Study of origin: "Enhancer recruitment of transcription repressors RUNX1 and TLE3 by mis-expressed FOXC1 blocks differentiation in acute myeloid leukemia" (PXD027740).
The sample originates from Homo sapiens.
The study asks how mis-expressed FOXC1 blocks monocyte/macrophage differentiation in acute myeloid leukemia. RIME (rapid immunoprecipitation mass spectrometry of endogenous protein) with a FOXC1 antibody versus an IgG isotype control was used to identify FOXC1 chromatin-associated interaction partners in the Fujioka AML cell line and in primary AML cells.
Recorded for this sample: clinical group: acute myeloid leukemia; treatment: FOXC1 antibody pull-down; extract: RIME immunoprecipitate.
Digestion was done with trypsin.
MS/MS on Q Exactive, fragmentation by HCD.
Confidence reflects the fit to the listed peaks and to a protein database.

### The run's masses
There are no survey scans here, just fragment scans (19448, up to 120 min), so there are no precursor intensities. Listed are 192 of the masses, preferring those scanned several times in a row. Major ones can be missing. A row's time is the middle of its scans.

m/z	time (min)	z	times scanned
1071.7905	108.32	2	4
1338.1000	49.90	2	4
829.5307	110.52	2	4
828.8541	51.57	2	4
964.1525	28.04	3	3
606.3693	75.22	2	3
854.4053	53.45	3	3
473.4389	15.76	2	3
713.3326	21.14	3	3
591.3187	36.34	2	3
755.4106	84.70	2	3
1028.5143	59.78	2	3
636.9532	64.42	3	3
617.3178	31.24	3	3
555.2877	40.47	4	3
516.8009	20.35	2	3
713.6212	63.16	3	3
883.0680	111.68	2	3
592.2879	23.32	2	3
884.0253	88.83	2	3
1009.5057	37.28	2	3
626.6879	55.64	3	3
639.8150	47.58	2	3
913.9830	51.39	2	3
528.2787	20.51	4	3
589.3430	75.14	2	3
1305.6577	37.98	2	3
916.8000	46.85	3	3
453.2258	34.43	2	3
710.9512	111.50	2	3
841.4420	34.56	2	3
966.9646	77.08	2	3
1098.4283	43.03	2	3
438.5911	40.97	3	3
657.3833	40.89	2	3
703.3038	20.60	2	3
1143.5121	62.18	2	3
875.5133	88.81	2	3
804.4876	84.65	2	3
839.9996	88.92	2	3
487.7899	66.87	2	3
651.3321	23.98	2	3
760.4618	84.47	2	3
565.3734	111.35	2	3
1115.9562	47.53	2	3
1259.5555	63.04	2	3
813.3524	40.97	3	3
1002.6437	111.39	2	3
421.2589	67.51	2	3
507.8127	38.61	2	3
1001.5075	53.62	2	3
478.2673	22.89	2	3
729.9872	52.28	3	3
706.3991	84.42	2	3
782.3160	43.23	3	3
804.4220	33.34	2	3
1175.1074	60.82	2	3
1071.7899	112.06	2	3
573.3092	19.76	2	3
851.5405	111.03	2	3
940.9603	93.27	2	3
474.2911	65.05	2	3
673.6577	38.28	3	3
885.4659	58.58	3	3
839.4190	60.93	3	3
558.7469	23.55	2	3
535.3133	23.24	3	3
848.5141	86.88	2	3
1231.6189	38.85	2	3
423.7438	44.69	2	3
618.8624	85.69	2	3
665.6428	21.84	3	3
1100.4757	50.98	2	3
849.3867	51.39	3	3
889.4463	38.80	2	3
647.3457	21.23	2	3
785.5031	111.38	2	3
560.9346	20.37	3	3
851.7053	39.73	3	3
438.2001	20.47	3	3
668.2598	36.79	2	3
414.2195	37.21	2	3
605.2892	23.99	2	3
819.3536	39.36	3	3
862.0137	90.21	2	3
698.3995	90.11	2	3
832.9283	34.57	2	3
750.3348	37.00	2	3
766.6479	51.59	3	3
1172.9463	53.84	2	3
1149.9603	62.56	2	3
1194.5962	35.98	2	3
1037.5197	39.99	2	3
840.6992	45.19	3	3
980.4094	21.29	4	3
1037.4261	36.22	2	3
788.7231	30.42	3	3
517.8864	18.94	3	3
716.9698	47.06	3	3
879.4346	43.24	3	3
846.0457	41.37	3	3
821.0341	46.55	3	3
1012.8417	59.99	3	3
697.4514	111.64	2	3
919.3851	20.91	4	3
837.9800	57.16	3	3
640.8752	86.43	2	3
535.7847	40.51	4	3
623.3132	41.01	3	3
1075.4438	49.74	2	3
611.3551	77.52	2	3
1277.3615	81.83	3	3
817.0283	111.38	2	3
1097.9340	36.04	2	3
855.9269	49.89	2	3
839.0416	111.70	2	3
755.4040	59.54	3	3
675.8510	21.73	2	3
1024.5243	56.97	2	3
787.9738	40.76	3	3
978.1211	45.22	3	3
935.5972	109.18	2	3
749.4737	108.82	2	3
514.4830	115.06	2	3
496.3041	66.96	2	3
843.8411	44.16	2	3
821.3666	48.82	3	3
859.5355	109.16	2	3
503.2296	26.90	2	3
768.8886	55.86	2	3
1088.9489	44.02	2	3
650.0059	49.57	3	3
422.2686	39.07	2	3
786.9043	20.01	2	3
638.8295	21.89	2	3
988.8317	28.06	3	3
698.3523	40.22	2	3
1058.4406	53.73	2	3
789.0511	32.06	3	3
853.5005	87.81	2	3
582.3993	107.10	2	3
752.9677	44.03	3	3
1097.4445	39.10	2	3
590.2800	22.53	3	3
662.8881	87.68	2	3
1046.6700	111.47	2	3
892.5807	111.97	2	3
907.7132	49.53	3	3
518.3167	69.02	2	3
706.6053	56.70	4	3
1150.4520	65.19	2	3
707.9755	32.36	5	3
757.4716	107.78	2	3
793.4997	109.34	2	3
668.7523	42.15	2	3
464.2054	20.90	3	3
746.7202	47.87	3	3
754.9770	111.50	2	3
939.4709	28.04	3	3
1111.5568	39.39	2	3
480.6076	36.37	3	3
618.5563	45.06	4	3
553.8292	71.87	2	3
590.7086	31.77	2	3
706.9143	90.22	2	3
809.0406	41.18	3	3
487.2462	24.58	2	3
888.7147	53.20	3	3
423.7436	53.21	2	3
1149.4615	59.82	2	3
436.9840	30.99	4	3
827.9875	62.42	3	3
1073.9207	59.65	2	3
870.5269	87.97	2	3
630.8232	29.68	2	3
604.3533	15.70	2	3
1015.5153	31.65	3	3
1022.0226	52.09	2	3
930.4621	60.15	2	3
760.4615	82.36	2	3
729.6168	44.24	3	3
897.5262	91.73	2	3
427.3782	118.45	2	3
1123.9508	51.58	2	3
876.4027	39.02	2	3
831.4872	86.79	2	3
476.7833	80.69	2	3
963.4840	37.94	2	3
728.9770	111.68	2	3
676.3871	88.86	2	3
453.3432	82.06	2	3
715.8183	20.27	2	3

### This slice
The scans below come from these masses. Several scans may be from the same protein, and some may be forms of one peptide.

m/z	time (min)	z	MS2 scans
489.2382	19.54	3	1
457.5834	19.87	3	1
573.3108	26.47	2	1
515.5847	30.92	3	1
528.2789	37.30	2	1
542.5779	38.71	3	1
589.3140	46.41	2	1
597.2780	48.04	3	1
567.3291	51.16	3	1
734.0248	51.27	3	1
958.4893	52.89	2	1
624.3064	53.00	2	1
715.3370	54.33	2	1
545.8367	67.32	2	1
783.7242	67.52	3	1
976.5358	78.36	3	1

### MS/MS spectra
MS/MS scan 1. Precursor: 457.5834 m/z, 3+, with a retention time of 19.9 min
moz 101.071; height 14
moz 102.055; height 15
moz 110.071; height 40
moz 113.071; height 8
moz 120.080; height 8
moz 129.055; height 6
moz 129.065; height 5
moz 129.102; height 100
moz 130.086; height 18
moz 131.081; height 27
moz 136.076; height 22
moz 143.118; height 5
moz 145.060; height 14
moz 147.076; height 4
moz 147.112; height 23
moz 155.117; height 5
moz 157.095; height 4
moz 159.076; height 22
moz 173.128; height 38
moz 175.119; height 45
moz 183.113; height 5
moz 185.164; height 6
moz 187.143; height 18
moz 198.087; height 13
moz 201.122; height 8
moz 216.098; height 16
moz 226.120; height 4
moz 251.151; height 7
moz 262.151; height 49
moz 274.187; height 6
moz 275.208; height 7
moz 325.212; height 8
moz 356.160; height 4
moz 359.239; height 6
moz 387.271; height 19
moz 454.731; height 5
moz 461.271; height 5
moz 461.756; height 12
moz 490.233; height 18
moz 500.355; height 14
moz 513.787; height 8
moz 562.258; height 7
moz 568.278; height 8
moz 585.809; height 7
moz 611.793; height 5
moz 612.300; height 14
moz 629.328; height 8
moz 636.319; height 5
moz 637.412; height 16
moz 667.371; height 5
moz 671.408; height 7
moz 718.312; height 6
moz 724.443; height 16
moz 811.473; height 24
Proposed peptide: LSSGSQSSHILVR
Conf.: almost certain
Peak labels: y1 +R at 175.119 | y2 +V at 274.187 | y3 +L at 387.271 | y4 +I at 500.355 | y5 +H at 637.412 | y6 +S at 724.443 | y7 +S at 811.473 | y9 2+ +SQ at 513.787 | y11 2+ +SG at 585.809 | y12 2+ +S at 629.328 | b2 +LS at 201.122 | y8-NH3 2+ at 461.756 | b2-H2O at 183.113 | a2 at 173.128 | imm Q at 101.071 | imm H at 110.071

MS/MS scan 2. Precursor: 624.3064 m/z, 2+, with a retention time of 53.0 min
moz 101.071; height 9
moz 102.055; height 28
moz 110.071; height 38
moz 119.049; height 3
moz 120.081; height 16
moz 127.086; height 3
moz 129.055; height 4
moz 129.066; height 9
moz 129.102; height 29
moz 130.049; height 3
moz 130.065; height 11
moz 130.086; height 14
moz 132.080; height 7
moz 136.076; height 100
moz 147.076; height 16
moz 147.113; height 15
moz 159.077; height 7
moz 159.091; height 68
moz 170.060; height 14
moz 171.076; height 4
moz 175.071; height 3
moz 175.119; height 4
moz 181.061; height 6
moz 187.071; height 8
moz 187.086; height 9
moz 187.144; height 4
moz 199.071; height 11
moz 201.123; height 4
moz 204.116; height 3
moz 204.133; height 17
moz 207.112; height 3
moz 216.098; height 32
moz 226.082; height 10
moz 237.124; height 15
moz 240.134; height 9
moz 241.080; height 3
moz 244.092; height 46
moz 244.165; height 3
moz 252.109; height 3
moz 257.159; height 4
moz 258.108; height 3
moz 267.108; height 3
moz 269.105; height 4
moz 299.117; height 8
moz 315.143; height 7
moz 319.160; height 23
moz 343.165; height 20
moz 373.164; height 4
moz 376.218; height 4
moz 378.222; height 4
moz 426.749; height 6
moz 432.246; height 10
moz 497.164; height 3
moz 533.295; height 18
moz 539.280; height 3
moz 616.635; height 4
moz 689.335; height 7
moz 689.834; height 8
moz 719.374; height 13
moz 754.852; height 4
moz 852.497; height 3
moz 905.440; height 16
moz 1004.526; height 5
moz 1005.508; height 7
Proposed peptide: NEVWWTIDGK
Conf.: almost certain
Peak labels: y1 +K at 147.113 | y2 +G at 204.133 | y3 +D at 319.160 | y4 +I at 432.246 | y5 +T at 533.295 | y6 +W at 719.374 | y7 +W at 905.440 | y8 +V at 1004.526 | b2 +NE at 244.092 | b3 +V at 343.165 | y1-H2O at 129.102 | y1-NH3 at 130.086 | b2-H2O at 226.082 | a2 at 216.098 | imm E at 102.055 | imm W at 159.091

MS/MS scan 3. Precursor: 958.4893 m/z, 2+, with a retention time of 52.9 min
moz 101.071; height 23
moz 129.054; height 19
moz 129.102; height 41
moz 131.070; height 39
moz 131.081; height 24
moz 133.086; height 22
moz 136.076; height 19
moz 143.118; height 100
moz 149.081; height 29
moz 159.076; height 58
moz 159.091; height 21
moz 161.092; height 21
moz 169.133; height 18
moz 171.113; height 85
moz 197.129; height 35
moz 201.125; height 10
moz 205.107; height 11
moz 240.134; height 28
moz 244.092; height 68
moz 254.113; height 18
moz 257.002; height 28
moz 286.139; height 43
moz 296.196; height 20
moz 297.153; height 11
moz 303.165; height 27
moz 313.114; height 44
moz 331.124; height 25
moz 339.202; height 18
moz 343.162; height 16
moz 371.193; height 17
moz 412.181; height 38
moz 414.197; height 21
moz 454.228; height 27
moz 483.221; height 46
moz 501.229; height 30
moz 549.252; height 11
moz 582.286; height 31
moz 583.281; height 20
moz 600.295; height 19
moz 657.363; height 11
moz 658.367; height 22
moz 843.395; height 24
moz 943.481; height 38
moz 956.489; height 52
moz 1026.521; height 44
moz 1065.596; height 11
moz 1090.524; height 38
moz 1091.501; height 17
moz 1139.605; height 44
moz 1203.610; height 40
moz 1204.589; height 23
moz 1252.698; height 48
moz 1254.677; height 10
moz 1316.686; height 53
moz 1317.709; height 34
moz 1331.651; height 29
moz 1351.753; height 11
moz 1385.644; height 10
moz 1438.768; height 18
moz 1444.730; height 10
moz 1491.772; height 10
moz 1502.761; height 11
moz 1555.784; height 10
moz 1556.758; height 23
Proposed peptide: AVDQSVLLM[+15.9949]RPEAELSAA
Conf.: highly likely
Close rivals: AVDQSVLLMRP[+15.9949]EAELSAA [less likely]
Peak labels for the first candidate: y2 +AA at 161.092 | y9 at 943.481 | y10 +M[+15.9949] at 1090.524 | y11 +L at 1203.610 | y12 +L at 1316.686 | b2 +AV at 171.113 | b3 +D at 286.139 | b4 +Q at 414.197 | b5 +S at 501.229 | b6 +V at 600.295 | b14 at 1555.784 | y10-CH4SO at 1026.521 | y11-CH4SO at 1139.605 | y13-CH4SO at 1351.753 | b5-H2O at 483.221 | b6-H2O at 582.286 | b14-CH4SO at 1491.772 | a2 at 143.118 | internal DQS-H2O at 313.114 | internal DQS at 331.124 | internal VDQ at 343.162 | imm Q at 101.071

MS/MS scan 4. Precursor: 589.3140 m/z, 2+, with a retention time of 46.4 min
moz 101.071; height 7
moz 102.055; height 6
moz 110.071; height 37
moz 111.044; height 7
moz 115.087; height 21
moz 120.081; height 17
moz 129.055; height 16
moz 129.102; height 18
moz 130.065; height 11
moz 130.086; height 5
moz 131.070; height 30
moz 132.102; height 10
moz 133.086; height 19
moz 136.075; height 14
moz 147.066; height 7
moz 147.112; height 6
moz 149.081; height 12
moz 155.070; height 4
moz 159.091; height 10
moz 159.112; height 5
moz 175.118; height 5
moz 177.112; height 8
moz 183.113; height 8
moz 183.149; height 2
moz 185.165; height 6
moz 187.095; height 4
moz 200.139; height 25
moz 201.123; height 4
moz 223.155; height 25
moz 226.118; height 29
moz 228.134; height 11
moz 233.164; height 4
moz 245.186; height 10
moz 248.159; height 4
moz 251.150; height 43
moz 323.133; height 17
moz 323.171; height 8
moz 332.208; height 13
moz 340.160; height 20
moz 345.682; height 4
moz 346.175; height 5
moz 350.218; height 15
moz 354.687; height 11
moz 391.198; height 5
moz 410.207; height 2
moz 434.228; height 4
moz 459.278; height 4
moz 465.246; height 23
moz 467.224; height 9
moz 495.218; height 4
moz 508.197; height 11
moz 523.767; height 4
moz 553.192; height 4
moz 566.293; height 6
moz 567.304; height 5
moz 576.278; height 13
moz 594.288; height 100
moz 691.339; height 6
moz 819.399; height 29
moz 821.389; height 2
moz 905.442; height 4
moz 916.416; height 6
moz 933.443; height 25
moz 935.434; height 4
Proposed peptide: HLVDEPQNLI
Conf.: almost certain
Peak labels: y1 +I at 132.102 | y2 +L at 245.186 | b2 +HL at 251.150 | b3 +V at 350.218 | b4 +D at 465.246 | b5 +E at 594.288 | b6 +P at 691.339 | b6 2+ at 346.175 | b7 +Q at 819.399 | b7 2+ at 410.207 | b8 +N at 933.443 | b8 2+ at 467.224 | b9 2+ +L at 523.767 | b3-H2O at 332.208 | b5-H2O at 576.278 | b8-NH3 at 916.416 | a2 at 223.155 | a5 at 566.293 | a8 at 905.442 | internal NL-CO at 200.139 | internal PQ at 226.118 | internal NL at 228.134 | internal PQN at 340.160 | imm Q at 101.071 | imm E at 102.055 | imm H at 110.071

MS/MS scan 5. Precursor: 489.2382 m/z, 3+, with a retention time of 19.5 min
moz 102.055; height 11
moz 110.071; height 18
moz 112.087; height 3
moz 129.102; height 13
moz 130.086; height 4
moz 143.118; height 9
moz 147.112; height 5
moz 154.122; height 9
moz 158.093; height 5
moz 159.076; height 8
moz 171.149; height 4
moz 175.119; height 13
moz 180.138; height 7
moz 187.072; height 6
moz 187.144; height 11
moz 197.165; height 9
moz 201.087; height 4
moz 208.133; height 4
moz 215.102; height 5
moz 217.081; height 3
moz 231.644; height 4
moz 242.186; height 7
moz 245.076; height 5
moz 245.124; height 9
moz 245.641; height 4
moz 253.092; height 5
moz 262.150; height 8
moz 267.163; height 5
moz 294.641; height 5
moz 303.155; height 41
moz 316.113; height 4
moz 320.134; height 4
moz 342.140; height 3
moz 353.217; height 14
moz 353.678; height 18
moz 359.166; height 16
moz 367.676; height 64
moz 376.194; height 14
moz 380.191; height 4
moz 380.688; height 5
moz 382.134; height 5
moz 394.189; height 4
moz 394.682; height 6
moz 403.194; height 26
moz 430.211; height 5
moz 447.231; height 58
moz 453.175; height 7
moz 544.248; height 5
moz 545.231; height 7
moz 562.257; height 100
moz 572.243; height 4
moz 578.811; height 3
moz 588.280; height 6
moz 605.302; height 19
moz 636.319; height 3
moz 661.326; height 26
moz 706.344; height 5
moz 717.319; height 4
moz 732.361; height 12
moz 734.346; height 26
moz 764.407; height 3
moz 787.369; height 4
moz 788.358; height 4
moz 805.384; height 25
Proposed peptide: VSRLM[+15.9949]EEDPAFR
Conf.: more likely than not
Peak labels: y1 +R at 175.119 | y4 2+ +PAF at 245.641 | y5 +D at 605.302 | y5 2+ at 303.155 | y6 +E at 734.346 | y6 2+ at 367.676 | y9 2+ +LM[+15.9949]E at 562.257 | y1-NH3 at 158.093 | y3-NH3 at 376.194 | y5-NH3 at 588.280 | y5-NH3 2+ at 294.641 | y6-NH3 at 717.319 | y6-NH3 2+ at 359.166 | internal ED-CO at 217.081 | internal ED at 245.076 | imm E at 102.055 | imm R-NH3 at 112.087

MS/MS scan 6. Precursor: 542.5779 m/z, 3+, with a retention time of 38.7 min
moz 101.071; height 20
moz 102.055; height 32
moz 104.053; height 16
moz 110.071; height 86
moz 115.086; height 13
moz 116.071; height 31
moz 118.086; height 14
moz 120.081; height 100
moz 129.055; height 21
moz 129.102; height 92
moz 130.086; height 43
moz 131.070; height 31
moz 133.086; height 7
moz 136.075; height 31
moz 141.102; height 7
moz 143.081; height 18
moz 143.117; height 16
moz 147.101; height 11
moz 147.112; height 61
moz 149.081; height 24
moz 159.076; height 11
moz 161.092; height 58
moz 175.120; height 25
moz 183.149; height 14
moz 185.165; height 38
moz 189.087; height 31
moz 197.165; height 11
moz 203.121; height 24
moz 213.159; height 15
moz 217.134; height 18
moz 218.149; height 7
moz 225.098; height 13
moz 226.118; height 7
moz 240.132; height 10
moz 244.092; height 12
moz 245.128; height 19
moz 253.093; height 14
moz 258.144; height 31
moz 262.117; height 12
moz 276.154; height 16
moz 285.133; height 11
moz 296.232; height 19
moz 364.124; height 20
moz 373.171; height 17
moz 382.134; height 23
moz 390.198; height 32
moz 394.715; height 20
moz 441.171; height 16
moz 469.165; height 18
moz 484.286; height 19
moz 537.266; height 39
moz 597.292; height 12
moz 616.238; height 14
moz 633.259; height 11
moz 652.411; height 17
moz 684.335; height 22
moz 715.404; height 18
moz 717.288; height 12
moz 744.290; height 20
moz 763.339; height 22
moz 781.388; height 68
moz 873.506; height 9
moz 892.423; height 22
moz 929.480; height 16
Proposed peptide: TSEDHFQPFFNEK
Conf.: almost certain
Peak labels: y1 +K at 147.112 | y2 +E at 276.154 | y3 +N at 390.198 | y4 +F at 537.266 | y5 +F at 684.335 | y6 +P at 781.388 | y9 2+ +HFQ at 597.292 | b2 +TS at 189.087 | b6 at 717.288 | y1-H2O at 129.102 | y1-NH3 at 130.086 | y2-H2O at 258.144 | y3-NH3 at 373.171 | y7-NH3 at 892.423 | a2 at 161.092 | internal PF-CO at 217.134 | internal DH-CO at 225.098 | internal QP at 226.118 | internal NE at 244.092 | internal PF at 245.128 | internal DH at 253.093 | internal FN at 262.117 | internal HF at 285.133 | internal EDH-H2O at 364.124 | internal EDH at 382.134 | internal SEDH at 469.165 | imm Q at 101.071 | imm E at 102.055 | imm H at 110.071 | imm F at 120.081

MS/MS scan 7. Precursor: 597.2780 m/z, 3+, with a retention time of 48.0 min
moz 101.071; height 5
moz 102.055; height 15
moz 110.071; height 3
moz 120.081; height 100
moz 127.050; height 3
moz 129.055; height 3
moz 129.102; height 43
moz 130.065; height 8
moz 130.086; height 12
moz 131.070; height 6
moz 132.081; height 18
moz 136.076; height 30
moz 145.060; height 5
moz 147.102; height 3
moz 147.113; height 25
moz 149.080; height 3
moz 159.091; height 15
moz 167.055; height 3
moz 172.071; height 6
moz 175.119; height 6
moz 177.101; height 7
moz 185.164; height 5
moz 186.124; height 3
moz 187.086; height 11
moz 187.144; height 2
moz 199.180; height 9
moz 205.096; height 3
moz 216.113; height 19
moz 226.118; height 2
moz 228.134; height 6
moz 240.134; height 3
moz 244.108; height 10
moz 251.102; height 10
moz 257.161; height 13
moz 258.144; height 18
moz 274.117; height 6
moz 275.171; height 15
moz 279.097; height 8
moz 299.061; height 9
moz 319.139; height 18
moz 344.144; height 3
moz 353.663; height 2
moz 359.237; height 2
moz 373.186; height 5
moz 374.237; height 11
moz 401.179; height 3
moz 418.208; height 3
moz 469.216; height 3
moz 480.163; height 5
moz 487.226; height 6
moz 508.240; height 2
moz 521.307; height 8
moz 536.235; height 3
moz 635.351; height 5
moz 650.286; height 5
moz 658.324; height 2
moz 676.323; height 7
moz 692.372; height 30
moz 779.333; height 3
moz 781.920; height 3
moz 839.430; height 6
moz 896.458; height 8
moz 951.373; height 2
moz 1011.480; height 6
Proposed peptide: GWKDYEN[+0.9840]GFGNFVQK
Conf.: highly likely
Peak labels: y1 +K at 147.113 | y2 +Q at 275.171 | y3 +V at 374.237 | y4 +F at 521.307 | y5 +N at 635.351 | y6 +G at 692.372 | y7 +F at 839.430 | y8 +G at 896.458 | y9 +N[+0.9840] at 1011.480 | b2 +GW at 244.108 | b4 +KD at 487.226 | b5 +Y at 650.286 | b6 +E at 779.333 | b8 +N[+0.9840]G at 951.373 | y1-H2O at 129.102 | y1-NH3 at 130.086 | y2-H2O at 257.161 | y2-NH3 at 258.144 | b4-H2O at 469.216 | a2 at 216.113 | internal GN at 172.071 | internal GF-CO at 177.101 | internal GF at 205.096 | internal VQ at 228.134 | internal DY-CO at 251.102 | internal DY at 279.097 | internal FGN at 319.139 | internal GNFV at 418.208 | internal KDYE at 536.235 | imm Q at 101.071 | imm E at 102.055 | imm F at 120.081 | imm Y at 136.076 | imm W at 159.091

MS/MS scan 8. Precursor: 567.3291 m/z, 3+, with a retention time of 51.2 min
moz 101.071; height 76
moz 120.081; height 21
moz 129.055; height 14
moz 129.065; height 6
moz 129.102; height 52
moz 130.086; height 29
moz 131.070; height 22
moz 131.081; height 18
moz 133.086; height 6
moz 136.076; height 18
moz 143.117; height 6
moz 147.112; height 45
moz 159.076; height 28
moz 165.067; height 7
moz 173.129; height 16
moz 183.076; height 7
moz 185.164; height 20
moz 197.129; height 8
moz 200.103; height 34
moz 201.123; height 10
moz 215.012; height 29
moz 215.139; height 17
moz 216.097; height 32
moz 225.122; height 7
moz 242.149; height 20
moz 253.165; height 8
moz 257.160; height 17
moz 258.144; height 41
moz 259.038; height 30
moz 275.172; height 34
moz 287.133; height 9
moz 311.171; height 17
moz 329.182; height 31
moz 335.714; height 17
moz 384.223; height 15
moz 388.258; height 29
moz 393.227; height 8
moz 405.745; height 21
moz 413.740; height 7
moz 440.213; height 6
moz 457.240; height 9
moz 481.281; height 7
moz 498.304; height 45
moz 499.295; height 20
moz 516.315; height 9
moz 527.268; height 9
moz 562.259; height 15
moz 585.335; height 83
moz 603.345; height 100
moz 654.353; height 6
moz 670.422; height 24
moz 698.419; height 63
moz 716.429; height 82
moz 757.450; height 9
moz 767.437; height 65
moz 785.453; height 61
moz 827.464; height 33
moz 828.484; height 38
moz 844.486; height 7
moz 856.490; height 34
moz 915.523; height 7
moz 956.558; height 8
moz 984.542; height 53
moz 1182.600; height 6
Proposed peptide: IRIDSLSAQLSQLQK
Conf.: almost certain
Peak labels: y1 +K at 147.112 | y2 +Q at 275.172 | y3 +L at 388.258 | y4 +Q at 516.315 | y5 +S at 603.345 | y6 +L at 716.429 | y7 +Q at 844.486 | y8 +A at 915.523 | b4 at 498.304 | b5 +S at 585.335 | b6 +L at 698.419 | b7 +S at 785.453 | b7 2+ at 393.227 | b8 +A at 856.490 | b9 +Q at 984.542 | y1-H2O at 129.102 | y1-NH3 at 130.086 | y2-H2O at 257.160 | y2-NH3 at 258.144 | y7-NH3 at 827.464 | y7-H2O 2+ at 413.740 | b2-NH3 at 253.165 | b4-NH3 at 481.281 | b7-H2O at 767.437 | b7-H2O 2+ at 384.223 | a6 at 670.422 | a9 at 956.558 | internal SA-CO at 131.081 | internal SA at 159.076 | internal SL-CO at 173.129 | internal AQ at 200.103 | internal SL at 201.123 | internal SQ at 216.097 | internal QL at 242.149 | internal SAQ at 287.133 | internal QLS-H2O at 311.171 | internal QLS at 329.182 | internal QLSQ at 457.240 | imm Q at 101.071

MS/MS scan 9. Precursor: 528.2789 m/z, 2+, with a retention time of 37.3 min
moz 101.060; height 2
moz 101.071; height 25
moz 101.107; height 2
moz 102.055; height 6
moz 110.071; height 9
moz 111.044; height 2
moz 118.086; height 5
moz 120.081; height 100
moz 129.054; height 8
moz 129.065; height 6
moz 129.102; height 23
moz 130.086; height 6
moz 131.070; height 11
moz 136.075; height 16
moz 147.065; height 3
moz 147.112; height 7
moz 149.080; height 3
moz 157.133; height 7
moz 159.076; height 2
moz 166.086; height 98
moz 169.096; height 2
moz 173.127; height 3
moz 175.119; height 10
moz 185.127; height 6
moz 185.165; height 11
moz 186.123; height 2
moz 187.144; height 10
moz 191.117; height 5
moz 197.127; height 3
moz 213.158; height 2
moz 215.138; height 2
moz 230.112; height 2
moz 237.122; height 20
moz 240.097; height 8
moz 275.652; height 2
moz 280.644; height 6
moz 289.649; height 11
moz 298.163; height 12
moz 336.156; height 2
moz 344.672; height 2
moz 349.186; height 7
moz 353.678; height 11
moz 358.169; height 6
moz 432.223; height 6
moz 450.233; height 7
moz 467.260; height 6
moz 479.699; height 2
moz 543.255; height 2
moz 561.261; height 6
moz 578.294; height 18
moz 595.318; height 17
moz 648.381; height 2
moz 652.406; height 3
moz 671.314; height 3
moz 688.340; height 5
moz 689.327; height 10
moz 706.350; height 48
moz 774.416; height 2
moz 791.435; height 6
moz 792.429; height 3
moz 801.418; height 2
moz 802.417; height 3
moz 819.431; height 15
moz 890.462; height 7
Proposed peptide: KGYTQQLAF
Conf.: almost certain
Peak labels: y1 +F at 166.086 | y2 +A at 237.122 | b2 +KG at 186.123 | b3 +Y at 349.186 | b4 +T at 450.233 | b5 +Q at 578.294 | b5 2+ at 289.649 | b6 +Q at 706.350 | b6 2+ at 353.678 | b7 +L at 819.431 | b8 +A at 890.462 | b2-NH3 at 169.096 | b4-H2O at 432.223 | b5-NH3 at 561.261 | b5-H2O 2+ at 280.644 | b6-H2O at 688.340 | b6-NH3 at 689.327 | b6-H2O 2+ at 344.672 | b7-H2O at 801.418 | a1 at 101.107 | a7 at 791.435 | internal LA-CO at 157.133 | internal LA at 185.127 | internal TQ at 230.112 | internal TQQ at 358.169 | imm Q at 101.071 | imm F at 120.081 | imm Y at 136.075

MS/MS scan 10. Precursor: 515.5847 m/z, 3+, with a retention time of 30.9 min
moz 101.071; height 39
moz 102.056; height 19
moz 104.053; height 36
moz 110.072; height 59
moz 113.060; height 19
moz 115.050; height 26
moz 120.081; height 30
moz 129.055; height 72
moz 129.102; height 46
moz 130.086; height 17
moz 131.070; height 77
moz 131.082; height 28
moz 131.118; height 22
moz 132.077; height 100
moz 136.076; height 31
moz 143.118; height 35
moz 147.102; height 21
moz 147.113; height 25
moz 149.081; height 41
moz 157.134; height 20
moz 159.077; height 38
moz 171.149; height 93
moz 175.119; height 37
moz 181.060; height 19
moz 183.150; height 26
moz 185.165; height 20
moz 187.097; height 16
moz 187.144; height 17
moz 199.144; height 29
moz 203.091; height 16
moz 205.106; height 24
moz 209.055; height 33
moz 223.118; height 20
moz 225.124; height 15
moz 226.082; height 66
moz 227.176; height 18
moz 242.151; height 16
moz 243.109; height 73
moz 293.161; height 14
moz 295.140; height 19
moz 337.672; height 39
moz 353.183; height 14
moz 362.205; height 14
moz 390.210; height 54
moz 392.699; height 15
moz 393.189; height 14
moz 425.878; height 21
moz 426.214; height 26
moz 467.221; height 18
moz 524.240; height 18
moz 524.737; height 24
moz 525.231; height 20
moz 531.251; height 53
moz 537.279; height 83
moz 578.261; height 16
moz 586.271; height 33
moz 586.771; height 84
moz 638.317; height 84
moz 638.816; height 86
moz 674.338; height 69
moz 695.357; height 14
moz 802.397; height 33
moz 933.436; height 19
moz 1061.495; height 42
Proposed peptide: NQLQGAMQHFSQR
Conf.: almost certain
Peak labels: y1 +R at 175.119 | y3 +SQ at 390.210 | y4 +F at 537.279 | y5 +H at 674.338 | y5 2+ at 337.672 | y6 +Q at 802.397 | y7 +M at 933.436 | y7 2+ at 467.221 | y9 +GA at 1061.495 | y9 2+ at 531.251 | b2 +NQ at 243.109 | y3-NH3 2+ at 187.097 | y6-H2O 2+ at 392.699 | y6-NH3 2+ at 393.189 | y10-H2O 2+ at 586.271 | y10-NH3 2+ at 586.771 | b2-NH3 at 226.082 | internal QL at 242.151 | imm Q at 101.071 | imm M at 104.053 | imm H at 110.072 | imm F at 120.081

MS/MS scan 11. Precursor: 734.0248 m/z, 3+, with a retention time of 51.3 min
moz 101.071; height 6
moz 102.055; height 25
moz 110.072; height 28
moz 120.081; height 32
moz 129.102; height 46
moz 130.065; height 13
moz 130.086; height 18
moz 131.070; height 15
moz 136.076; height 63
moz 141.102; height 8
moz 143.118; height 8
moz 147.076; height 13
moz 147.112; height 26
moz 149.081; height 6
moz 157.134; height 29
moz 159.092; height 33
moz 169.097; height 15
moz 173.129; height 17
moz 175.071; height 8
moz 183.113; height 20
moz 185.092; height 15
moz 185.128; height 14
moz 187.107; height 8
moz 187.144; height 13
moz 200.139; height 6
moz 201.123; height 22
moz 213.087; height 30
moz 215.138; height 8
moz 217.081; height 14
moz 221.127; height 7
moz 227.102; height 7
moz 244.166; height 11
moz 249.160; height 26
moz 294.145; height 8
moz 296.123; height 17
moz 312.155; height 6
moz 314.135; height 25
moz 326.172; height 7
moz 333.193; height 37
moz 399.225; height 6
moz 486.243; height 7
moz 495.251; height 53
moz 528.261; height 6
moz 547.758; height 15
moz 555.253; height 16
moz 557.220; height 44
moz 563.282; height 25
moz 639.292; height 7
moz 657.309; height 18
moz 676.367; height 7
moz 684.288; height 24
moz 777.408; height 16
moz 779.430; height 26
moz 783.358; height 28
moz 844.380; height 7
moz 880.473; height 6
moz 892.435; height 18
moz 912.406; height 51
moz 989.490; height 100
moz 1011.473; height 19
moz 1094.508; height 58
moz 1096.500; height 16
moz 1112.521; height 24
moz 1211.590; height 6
Proposed peptide: SSSGVHEVEVTVPDTITEWK
Conf.: almost certain
Peak labels: y1 +K at 147.112 | y2 +W at 333.193 | y4 +TE at 563.282 | y5 +I at 676.367 | y6 +T at 777.408 | y7 +D at 892.435 | y8 +P at 989.490 | y8 2+ at 495.251 | b2 +SS at 175.071 | b6 at 555.253 | b7 +E at 684.288 | b8 +V at 783.358 | b9 +E at 912.406 | b10 +V at 1011.473 | b11 +T at 1112.521 | b12 +V at 1211.590 | y1-H2O at 129.102 | y1-NH3 at 130.086 | y8-H2O 2+ at 486.243 | b11-H2O at 1094.508 | b11-H2O 2+ at 547.758 | a2 at 147.076 | internal VT-CO at 173.129 | internal VT-H2O at 183.113 | internal PD-CO at 185.092 | internal TI-CO at 187.144 | internal VT at 201.123 | internal PD at 213.087 | internal TI at 215.138 | internal DT at 217.081 | internal PDT-H2O at 296.123 | internal VPD at 312.155 | internal PDT at 314.135 | internal PDTITE at 657.309 | imm E at 102.055 | imm H at 110.072 | imm W at 159.092

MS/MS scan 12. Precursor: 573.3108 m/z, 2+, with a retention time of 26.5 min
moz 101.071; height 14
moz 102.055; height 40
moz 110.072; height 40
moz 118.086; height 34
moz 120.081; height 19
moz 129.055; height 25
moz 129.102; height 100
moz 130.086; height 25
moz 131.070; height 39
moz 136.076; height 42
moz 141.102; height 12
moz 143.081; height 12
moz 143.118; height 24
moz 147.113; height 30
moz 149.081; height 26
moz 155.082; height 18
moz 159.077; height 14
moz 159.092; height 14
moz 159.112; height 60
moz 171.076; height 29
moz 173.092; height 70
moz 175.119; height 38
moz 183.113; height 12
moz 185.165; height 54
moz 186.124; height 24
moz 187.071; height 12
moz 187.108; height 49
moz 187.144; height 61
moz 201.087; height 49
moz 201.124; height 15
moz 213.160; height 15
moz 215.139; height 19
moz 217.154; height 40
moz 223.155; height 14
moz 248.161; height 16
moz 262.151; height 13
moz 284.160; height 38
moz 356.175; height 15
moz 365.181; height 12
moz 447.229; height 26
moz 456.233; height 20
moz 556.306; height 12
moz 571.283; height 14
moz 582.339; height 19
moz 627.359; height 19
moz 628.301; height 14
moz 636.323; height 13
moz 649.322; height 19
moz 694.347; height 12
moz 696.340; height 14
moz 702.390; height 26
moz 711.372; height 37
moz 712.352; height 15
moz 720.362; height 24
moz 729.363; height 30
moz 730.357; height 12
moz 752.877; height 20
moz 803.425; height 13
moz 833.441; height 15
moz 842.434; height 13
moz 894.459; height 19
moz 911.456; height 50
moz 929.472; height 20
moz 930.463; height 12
Proposed peptide: AEGKGQGTLSVV
Conf.: almost certain
Peak labels: y1 +V at 118.086 | y2 +V at 217.154 | b2 +AE at 201.087 | b6 at 571.283 | b7 +G at 628.301 | b8 +T at 729.363 | b8 2+ at 365.181 | b9 +L at 842.434 | b10 +S at 929.472 | b8-H2O 2+ at 356.175 | b10-H2O at 911.456 | b10-H2O 2+ at 456.233 | a2 at 173.092 | imm Q at 101.071 | imm E at 102.055

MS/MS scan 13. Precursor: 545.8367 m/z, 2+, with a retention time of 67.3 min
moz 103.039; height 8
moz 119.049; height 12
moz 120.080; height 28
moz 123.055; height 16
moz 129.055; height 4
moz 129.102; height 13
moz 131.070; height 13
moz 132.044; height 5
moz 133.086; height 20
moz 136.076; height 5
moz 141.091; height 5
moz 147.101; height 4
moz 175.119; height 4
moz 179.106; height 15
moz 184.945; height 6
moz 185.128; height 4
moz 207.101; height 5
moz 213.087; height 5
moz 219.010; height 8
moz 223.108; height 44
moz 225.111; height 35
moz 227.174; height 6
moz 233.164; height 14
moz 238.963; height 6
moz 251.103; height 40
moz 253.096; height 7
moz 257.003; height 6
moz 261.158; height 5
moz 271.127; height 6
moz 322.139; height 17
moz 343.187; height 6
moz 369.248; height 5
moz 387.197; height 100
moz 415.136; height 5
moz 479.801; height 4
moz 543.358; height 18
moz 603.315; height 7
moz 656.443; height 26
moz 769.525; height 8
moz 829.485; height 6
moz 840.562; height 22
Proposed peptide: SYALLALLAR
Conf.: almost certain
Peak labels: y1 +R at 175.119 | y5 at 543.358 | y6 +L at 656.443 | y7 +L at 769.525 | y8 +A at 840.562 | b2 +SY at 251.103 | b3 +A at 322.139 | a2 at 223.108 | internal ALLA at 369.248 | imm Y at 136.076

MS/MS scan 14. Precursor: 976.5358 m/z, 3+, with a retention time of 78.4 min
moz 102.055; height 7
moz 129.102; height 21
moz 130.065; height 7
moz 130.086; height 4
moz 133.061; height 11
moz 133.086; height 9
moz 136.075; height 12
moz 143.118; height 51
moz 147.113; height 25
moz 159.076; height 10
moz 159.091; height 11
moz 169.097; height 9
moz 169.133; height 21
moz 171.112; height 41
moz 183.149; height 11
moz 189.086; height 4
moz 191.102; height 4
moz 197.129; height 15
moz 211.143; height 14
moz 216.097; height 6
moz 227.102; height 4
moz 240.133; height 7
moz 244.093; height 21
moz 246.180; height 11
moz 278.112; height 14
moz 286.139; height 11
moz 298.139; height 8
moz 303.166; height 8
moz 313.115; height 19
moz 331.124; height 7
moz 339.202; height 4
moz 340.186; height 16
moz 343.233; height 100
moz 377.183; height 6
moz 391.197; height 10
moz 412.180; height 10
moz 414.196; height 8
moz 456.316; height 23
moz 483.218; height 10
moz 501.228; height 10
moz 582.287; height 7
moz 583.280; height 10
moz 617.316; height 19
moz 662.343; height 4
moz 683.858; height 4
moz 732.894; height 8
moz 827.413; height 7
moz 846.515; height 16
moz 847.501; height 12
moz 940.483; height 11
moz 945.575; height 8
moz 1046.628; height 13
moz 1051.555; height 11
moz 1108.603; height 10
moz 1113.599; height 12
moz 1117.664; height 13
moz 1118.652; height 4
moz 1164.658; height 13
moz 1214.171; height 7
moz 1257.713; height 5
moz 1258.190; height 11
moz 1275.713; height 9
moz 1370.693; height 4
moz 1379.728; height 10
Relative to scan 3, the neutral mass is about 1011.62 Da heavier. Recurring here: that scan's b2, b3, b4 and b5.
Proposed peptide: AVDQSVLLMRPEAELSAATVYNLLPVK
Conf.: almost certain
Peak labels: y1 +K at 147.113 | y2 +V at 246.180 | y3 +P at 343.233 | y4 +L at 456.316 | y7 +YNL at 846.515 | y8 +V at 945.575 | y9 +T at 1046.628 | y10 +A at 1117.664 | y12 +SA at 1275.713 | y19 2+ at 1051.555 | y21 2+ +LL at 1164.658 | y22 2+ +V at 1214.171 | y23 2+ +S at 1257.713 | b2 +AV at 171.112 | b3 +D at 286.139 | b4 +Q at 414.196 | b5 +S at 501.228 | b10 at 1113.599 | y1-H2O at 129.102 | y1-NH3 at 130.086 | b5-H2O at 483.218 | b6-H2O at 582.287 | b6-NH3 at 583.280 | b9-NH3 at 940.483 | a2 at 143.118 | internal SA at 159.076 | internal PV-CO at 169.133 | internal LP-CO at 183.149 | internal PV at 197.129 | internal LP at 211.143 | internal QS at 216.097 | internal PE at 227.102 | internal DQ at 244.093 | internal YN at 278.112 | internal PEA at 298.139 | internal DQS-H2O at 313.115 | internal DQS at 331.124 | internal VYN at 377.183 | internal YNL at 391.197 | imm E at 102.055 | imm Y at 136.075

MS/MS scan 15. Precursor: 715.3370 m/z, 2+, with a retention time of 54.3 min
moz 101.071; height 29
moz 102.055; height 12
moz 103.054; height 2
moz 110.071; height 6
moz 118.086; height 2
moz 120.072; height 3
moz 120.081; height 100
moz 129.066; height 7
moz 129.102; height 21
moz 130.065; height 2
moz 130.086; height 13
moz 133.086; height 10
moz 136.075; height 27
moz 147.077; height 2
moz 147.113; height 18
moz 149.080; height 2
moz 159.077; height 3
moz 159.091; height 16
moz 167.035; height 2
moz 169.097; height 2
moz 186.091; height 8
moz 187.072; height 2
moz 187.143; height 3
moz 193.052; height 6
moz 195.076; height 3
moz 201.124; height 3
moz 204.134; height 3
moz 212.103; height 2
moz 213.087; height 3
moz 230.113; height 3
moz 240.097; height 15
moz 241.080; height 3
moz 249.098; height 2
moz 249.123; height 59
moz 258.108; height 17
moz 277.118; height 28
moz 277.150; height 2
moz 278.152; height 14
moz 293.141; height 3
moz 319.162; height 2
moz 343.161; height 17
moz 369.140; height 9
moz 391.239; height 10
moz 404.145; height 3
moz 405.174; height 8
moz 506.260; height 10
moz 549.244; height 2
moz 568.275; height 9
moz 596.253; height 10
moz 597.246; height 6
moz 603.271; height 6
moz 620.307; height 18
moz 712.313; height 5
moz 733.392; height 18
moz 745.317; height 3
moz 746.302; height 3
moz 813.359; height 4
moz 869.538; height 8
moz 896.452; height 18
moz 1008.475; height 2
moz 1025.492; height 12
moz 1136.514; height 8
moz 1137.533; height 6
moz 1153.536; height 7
Proposed peptide: FEQEYLNDLMK
Conf.: almost certain
Peak labels: y1 +K at 147.113 | y2 +M at 278.152 | y3 +L at 391.239 | y4 +D at 506.260 | y5 +N at 620.307 | y6 +L at 733.392 | y7 +Y at 896.452 | y8 +E at 1025.492 | y9 +Q at 1153.536 | b2 +FE at 277.118 | b3 +Q at 405.174 | y1-H2O at 129.102 | y1-NH3 at 130.086 | y5-NH3 at 603.271 | y8-NH3 at 1008.475 | y9-NH3 at 1136.514 | y9-H2O 2+ at 568.275 | a2 at 249.123 | internal EQ-CO at 230.113 | internal EQ-H2O at 240.097 | internal EQ at 258.108 | internal LND at 343.161 | imm Q at 101.071 | imm E at 102.055 | imm F at 120.081 | imm Y at 136.075

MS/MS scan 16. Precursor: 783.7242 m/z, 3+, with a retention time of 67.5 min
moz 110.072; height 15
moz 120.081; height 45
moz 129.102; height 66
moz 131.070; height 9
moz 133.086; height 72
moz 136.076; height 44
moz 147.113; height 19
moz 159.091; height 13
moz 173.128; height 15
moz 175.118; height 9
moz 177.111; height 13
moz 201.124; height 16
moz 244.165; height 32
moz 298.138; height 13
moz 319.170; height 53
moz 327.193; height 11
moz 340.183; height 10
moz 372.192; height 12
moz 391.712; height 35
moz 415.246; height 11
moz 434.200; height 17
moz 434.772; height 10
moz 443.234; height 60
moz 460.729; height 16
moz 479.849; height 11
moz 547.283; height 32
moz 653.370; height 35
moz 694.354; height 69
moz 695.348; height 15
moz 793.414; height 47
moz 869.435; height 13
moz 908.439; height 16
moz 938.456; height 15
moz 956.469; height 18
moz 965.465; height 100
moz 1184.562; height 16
Proposed peptide: RSQAPLESSLDSLGDVFLDSGR
Conf.: almost certain
Peak labels: y1 +R at 175.118 | y3 +SG at 319.170 | y4 +D at 434.200 | y5 +L at 547.283 | y6 +F at 694.354 | y7 +V at 793.414 | y8 +D at 908.439 | y9 +G at 965.465 | b3 +RSQ at 372.192 | b4 +A at 443.234 | b6 +PL at 653.370 | b6 2+ at 327.193 | b7 2+ +E at 391.712 | b8 +S at 869.435 | b9 +S at 956.469 | b9-H2O at 938.456 | internal SL-CO at 173.128 | internal SL at 201.124 | internal PLE at 340.183 | imm F at 120.081

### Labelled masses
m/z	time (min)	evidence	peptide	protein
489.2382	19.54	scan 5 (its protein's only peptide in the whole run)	VSRLM[+15.9949]EEDPAFR (uncertain)	KIF1C, if the peptide is right (rests on one peptide)
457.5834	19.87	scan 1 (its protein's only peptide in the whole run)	LSSGSQSSHILVR	IL3RA (rests on one peptide)
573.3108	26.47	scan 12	AEGKGQGTLSVV	C3 of Bos taurus, a contaminant
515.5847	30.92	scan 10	NQLQGAMQHFSQR	WWP2
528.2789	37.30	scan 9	KGYTQQLAF	C3 of Bos taurus, a contaminant
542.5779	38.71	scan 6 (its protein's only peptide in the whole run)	TSEDHFQPFFNEK	F2 of Bos taurus, a contaminant (rests on one peptide)
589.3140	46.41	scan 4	HLVDEPQNLI	ALB of Bos taurus, a contaminant
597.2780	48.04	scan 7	GWKDYEN[+0.9840]GFGNFVQK	FGL1
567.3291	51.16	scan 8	IRIDSLSAQLSQLQK	LMNA
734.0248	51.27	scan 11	SSSGVHEVEVTVPDTITEWK	A2M of Bos taurus, a contaminant
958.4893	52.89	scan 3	AVDQSVLLM[+15.9949]RPEAELSAA (site uncertain)	A2M of Bos taurus, a contaminant
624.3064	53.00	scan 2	NEVWWTIDGK	IL1RAP
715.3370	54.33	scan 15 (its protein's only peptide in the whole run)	FEQEYLNDLMK	LY75 (rests on one peptide)
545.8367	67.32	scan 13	SYALLALLAR	C3 of Bos taurus, a contaminant
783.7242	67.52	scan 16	RSQAPLESSLDSLGDVFLDSGR	NUMA1
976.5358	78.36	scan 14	AVDQSVLLMRPEAELSAATVYNLLPVK	A2M of Bos taurus, a contaminant

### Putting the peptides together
- Scans 3, 11 and 14: 3 peptides of Alpha-2-macroglobulin (A2M, Q7SIH1, Bos taurus), a common contaminant. These scans cover residues 599-625 and 749-768 of its 1510 residues.
- Scans 9, 12 and 13: 3 peptides of Complement C3 (C3, Q2UVX4, Bos taurus), a common contaminant. These scans cover residues 1050-1058, 1233-1242 and 1333-1344 of its 1661 residues.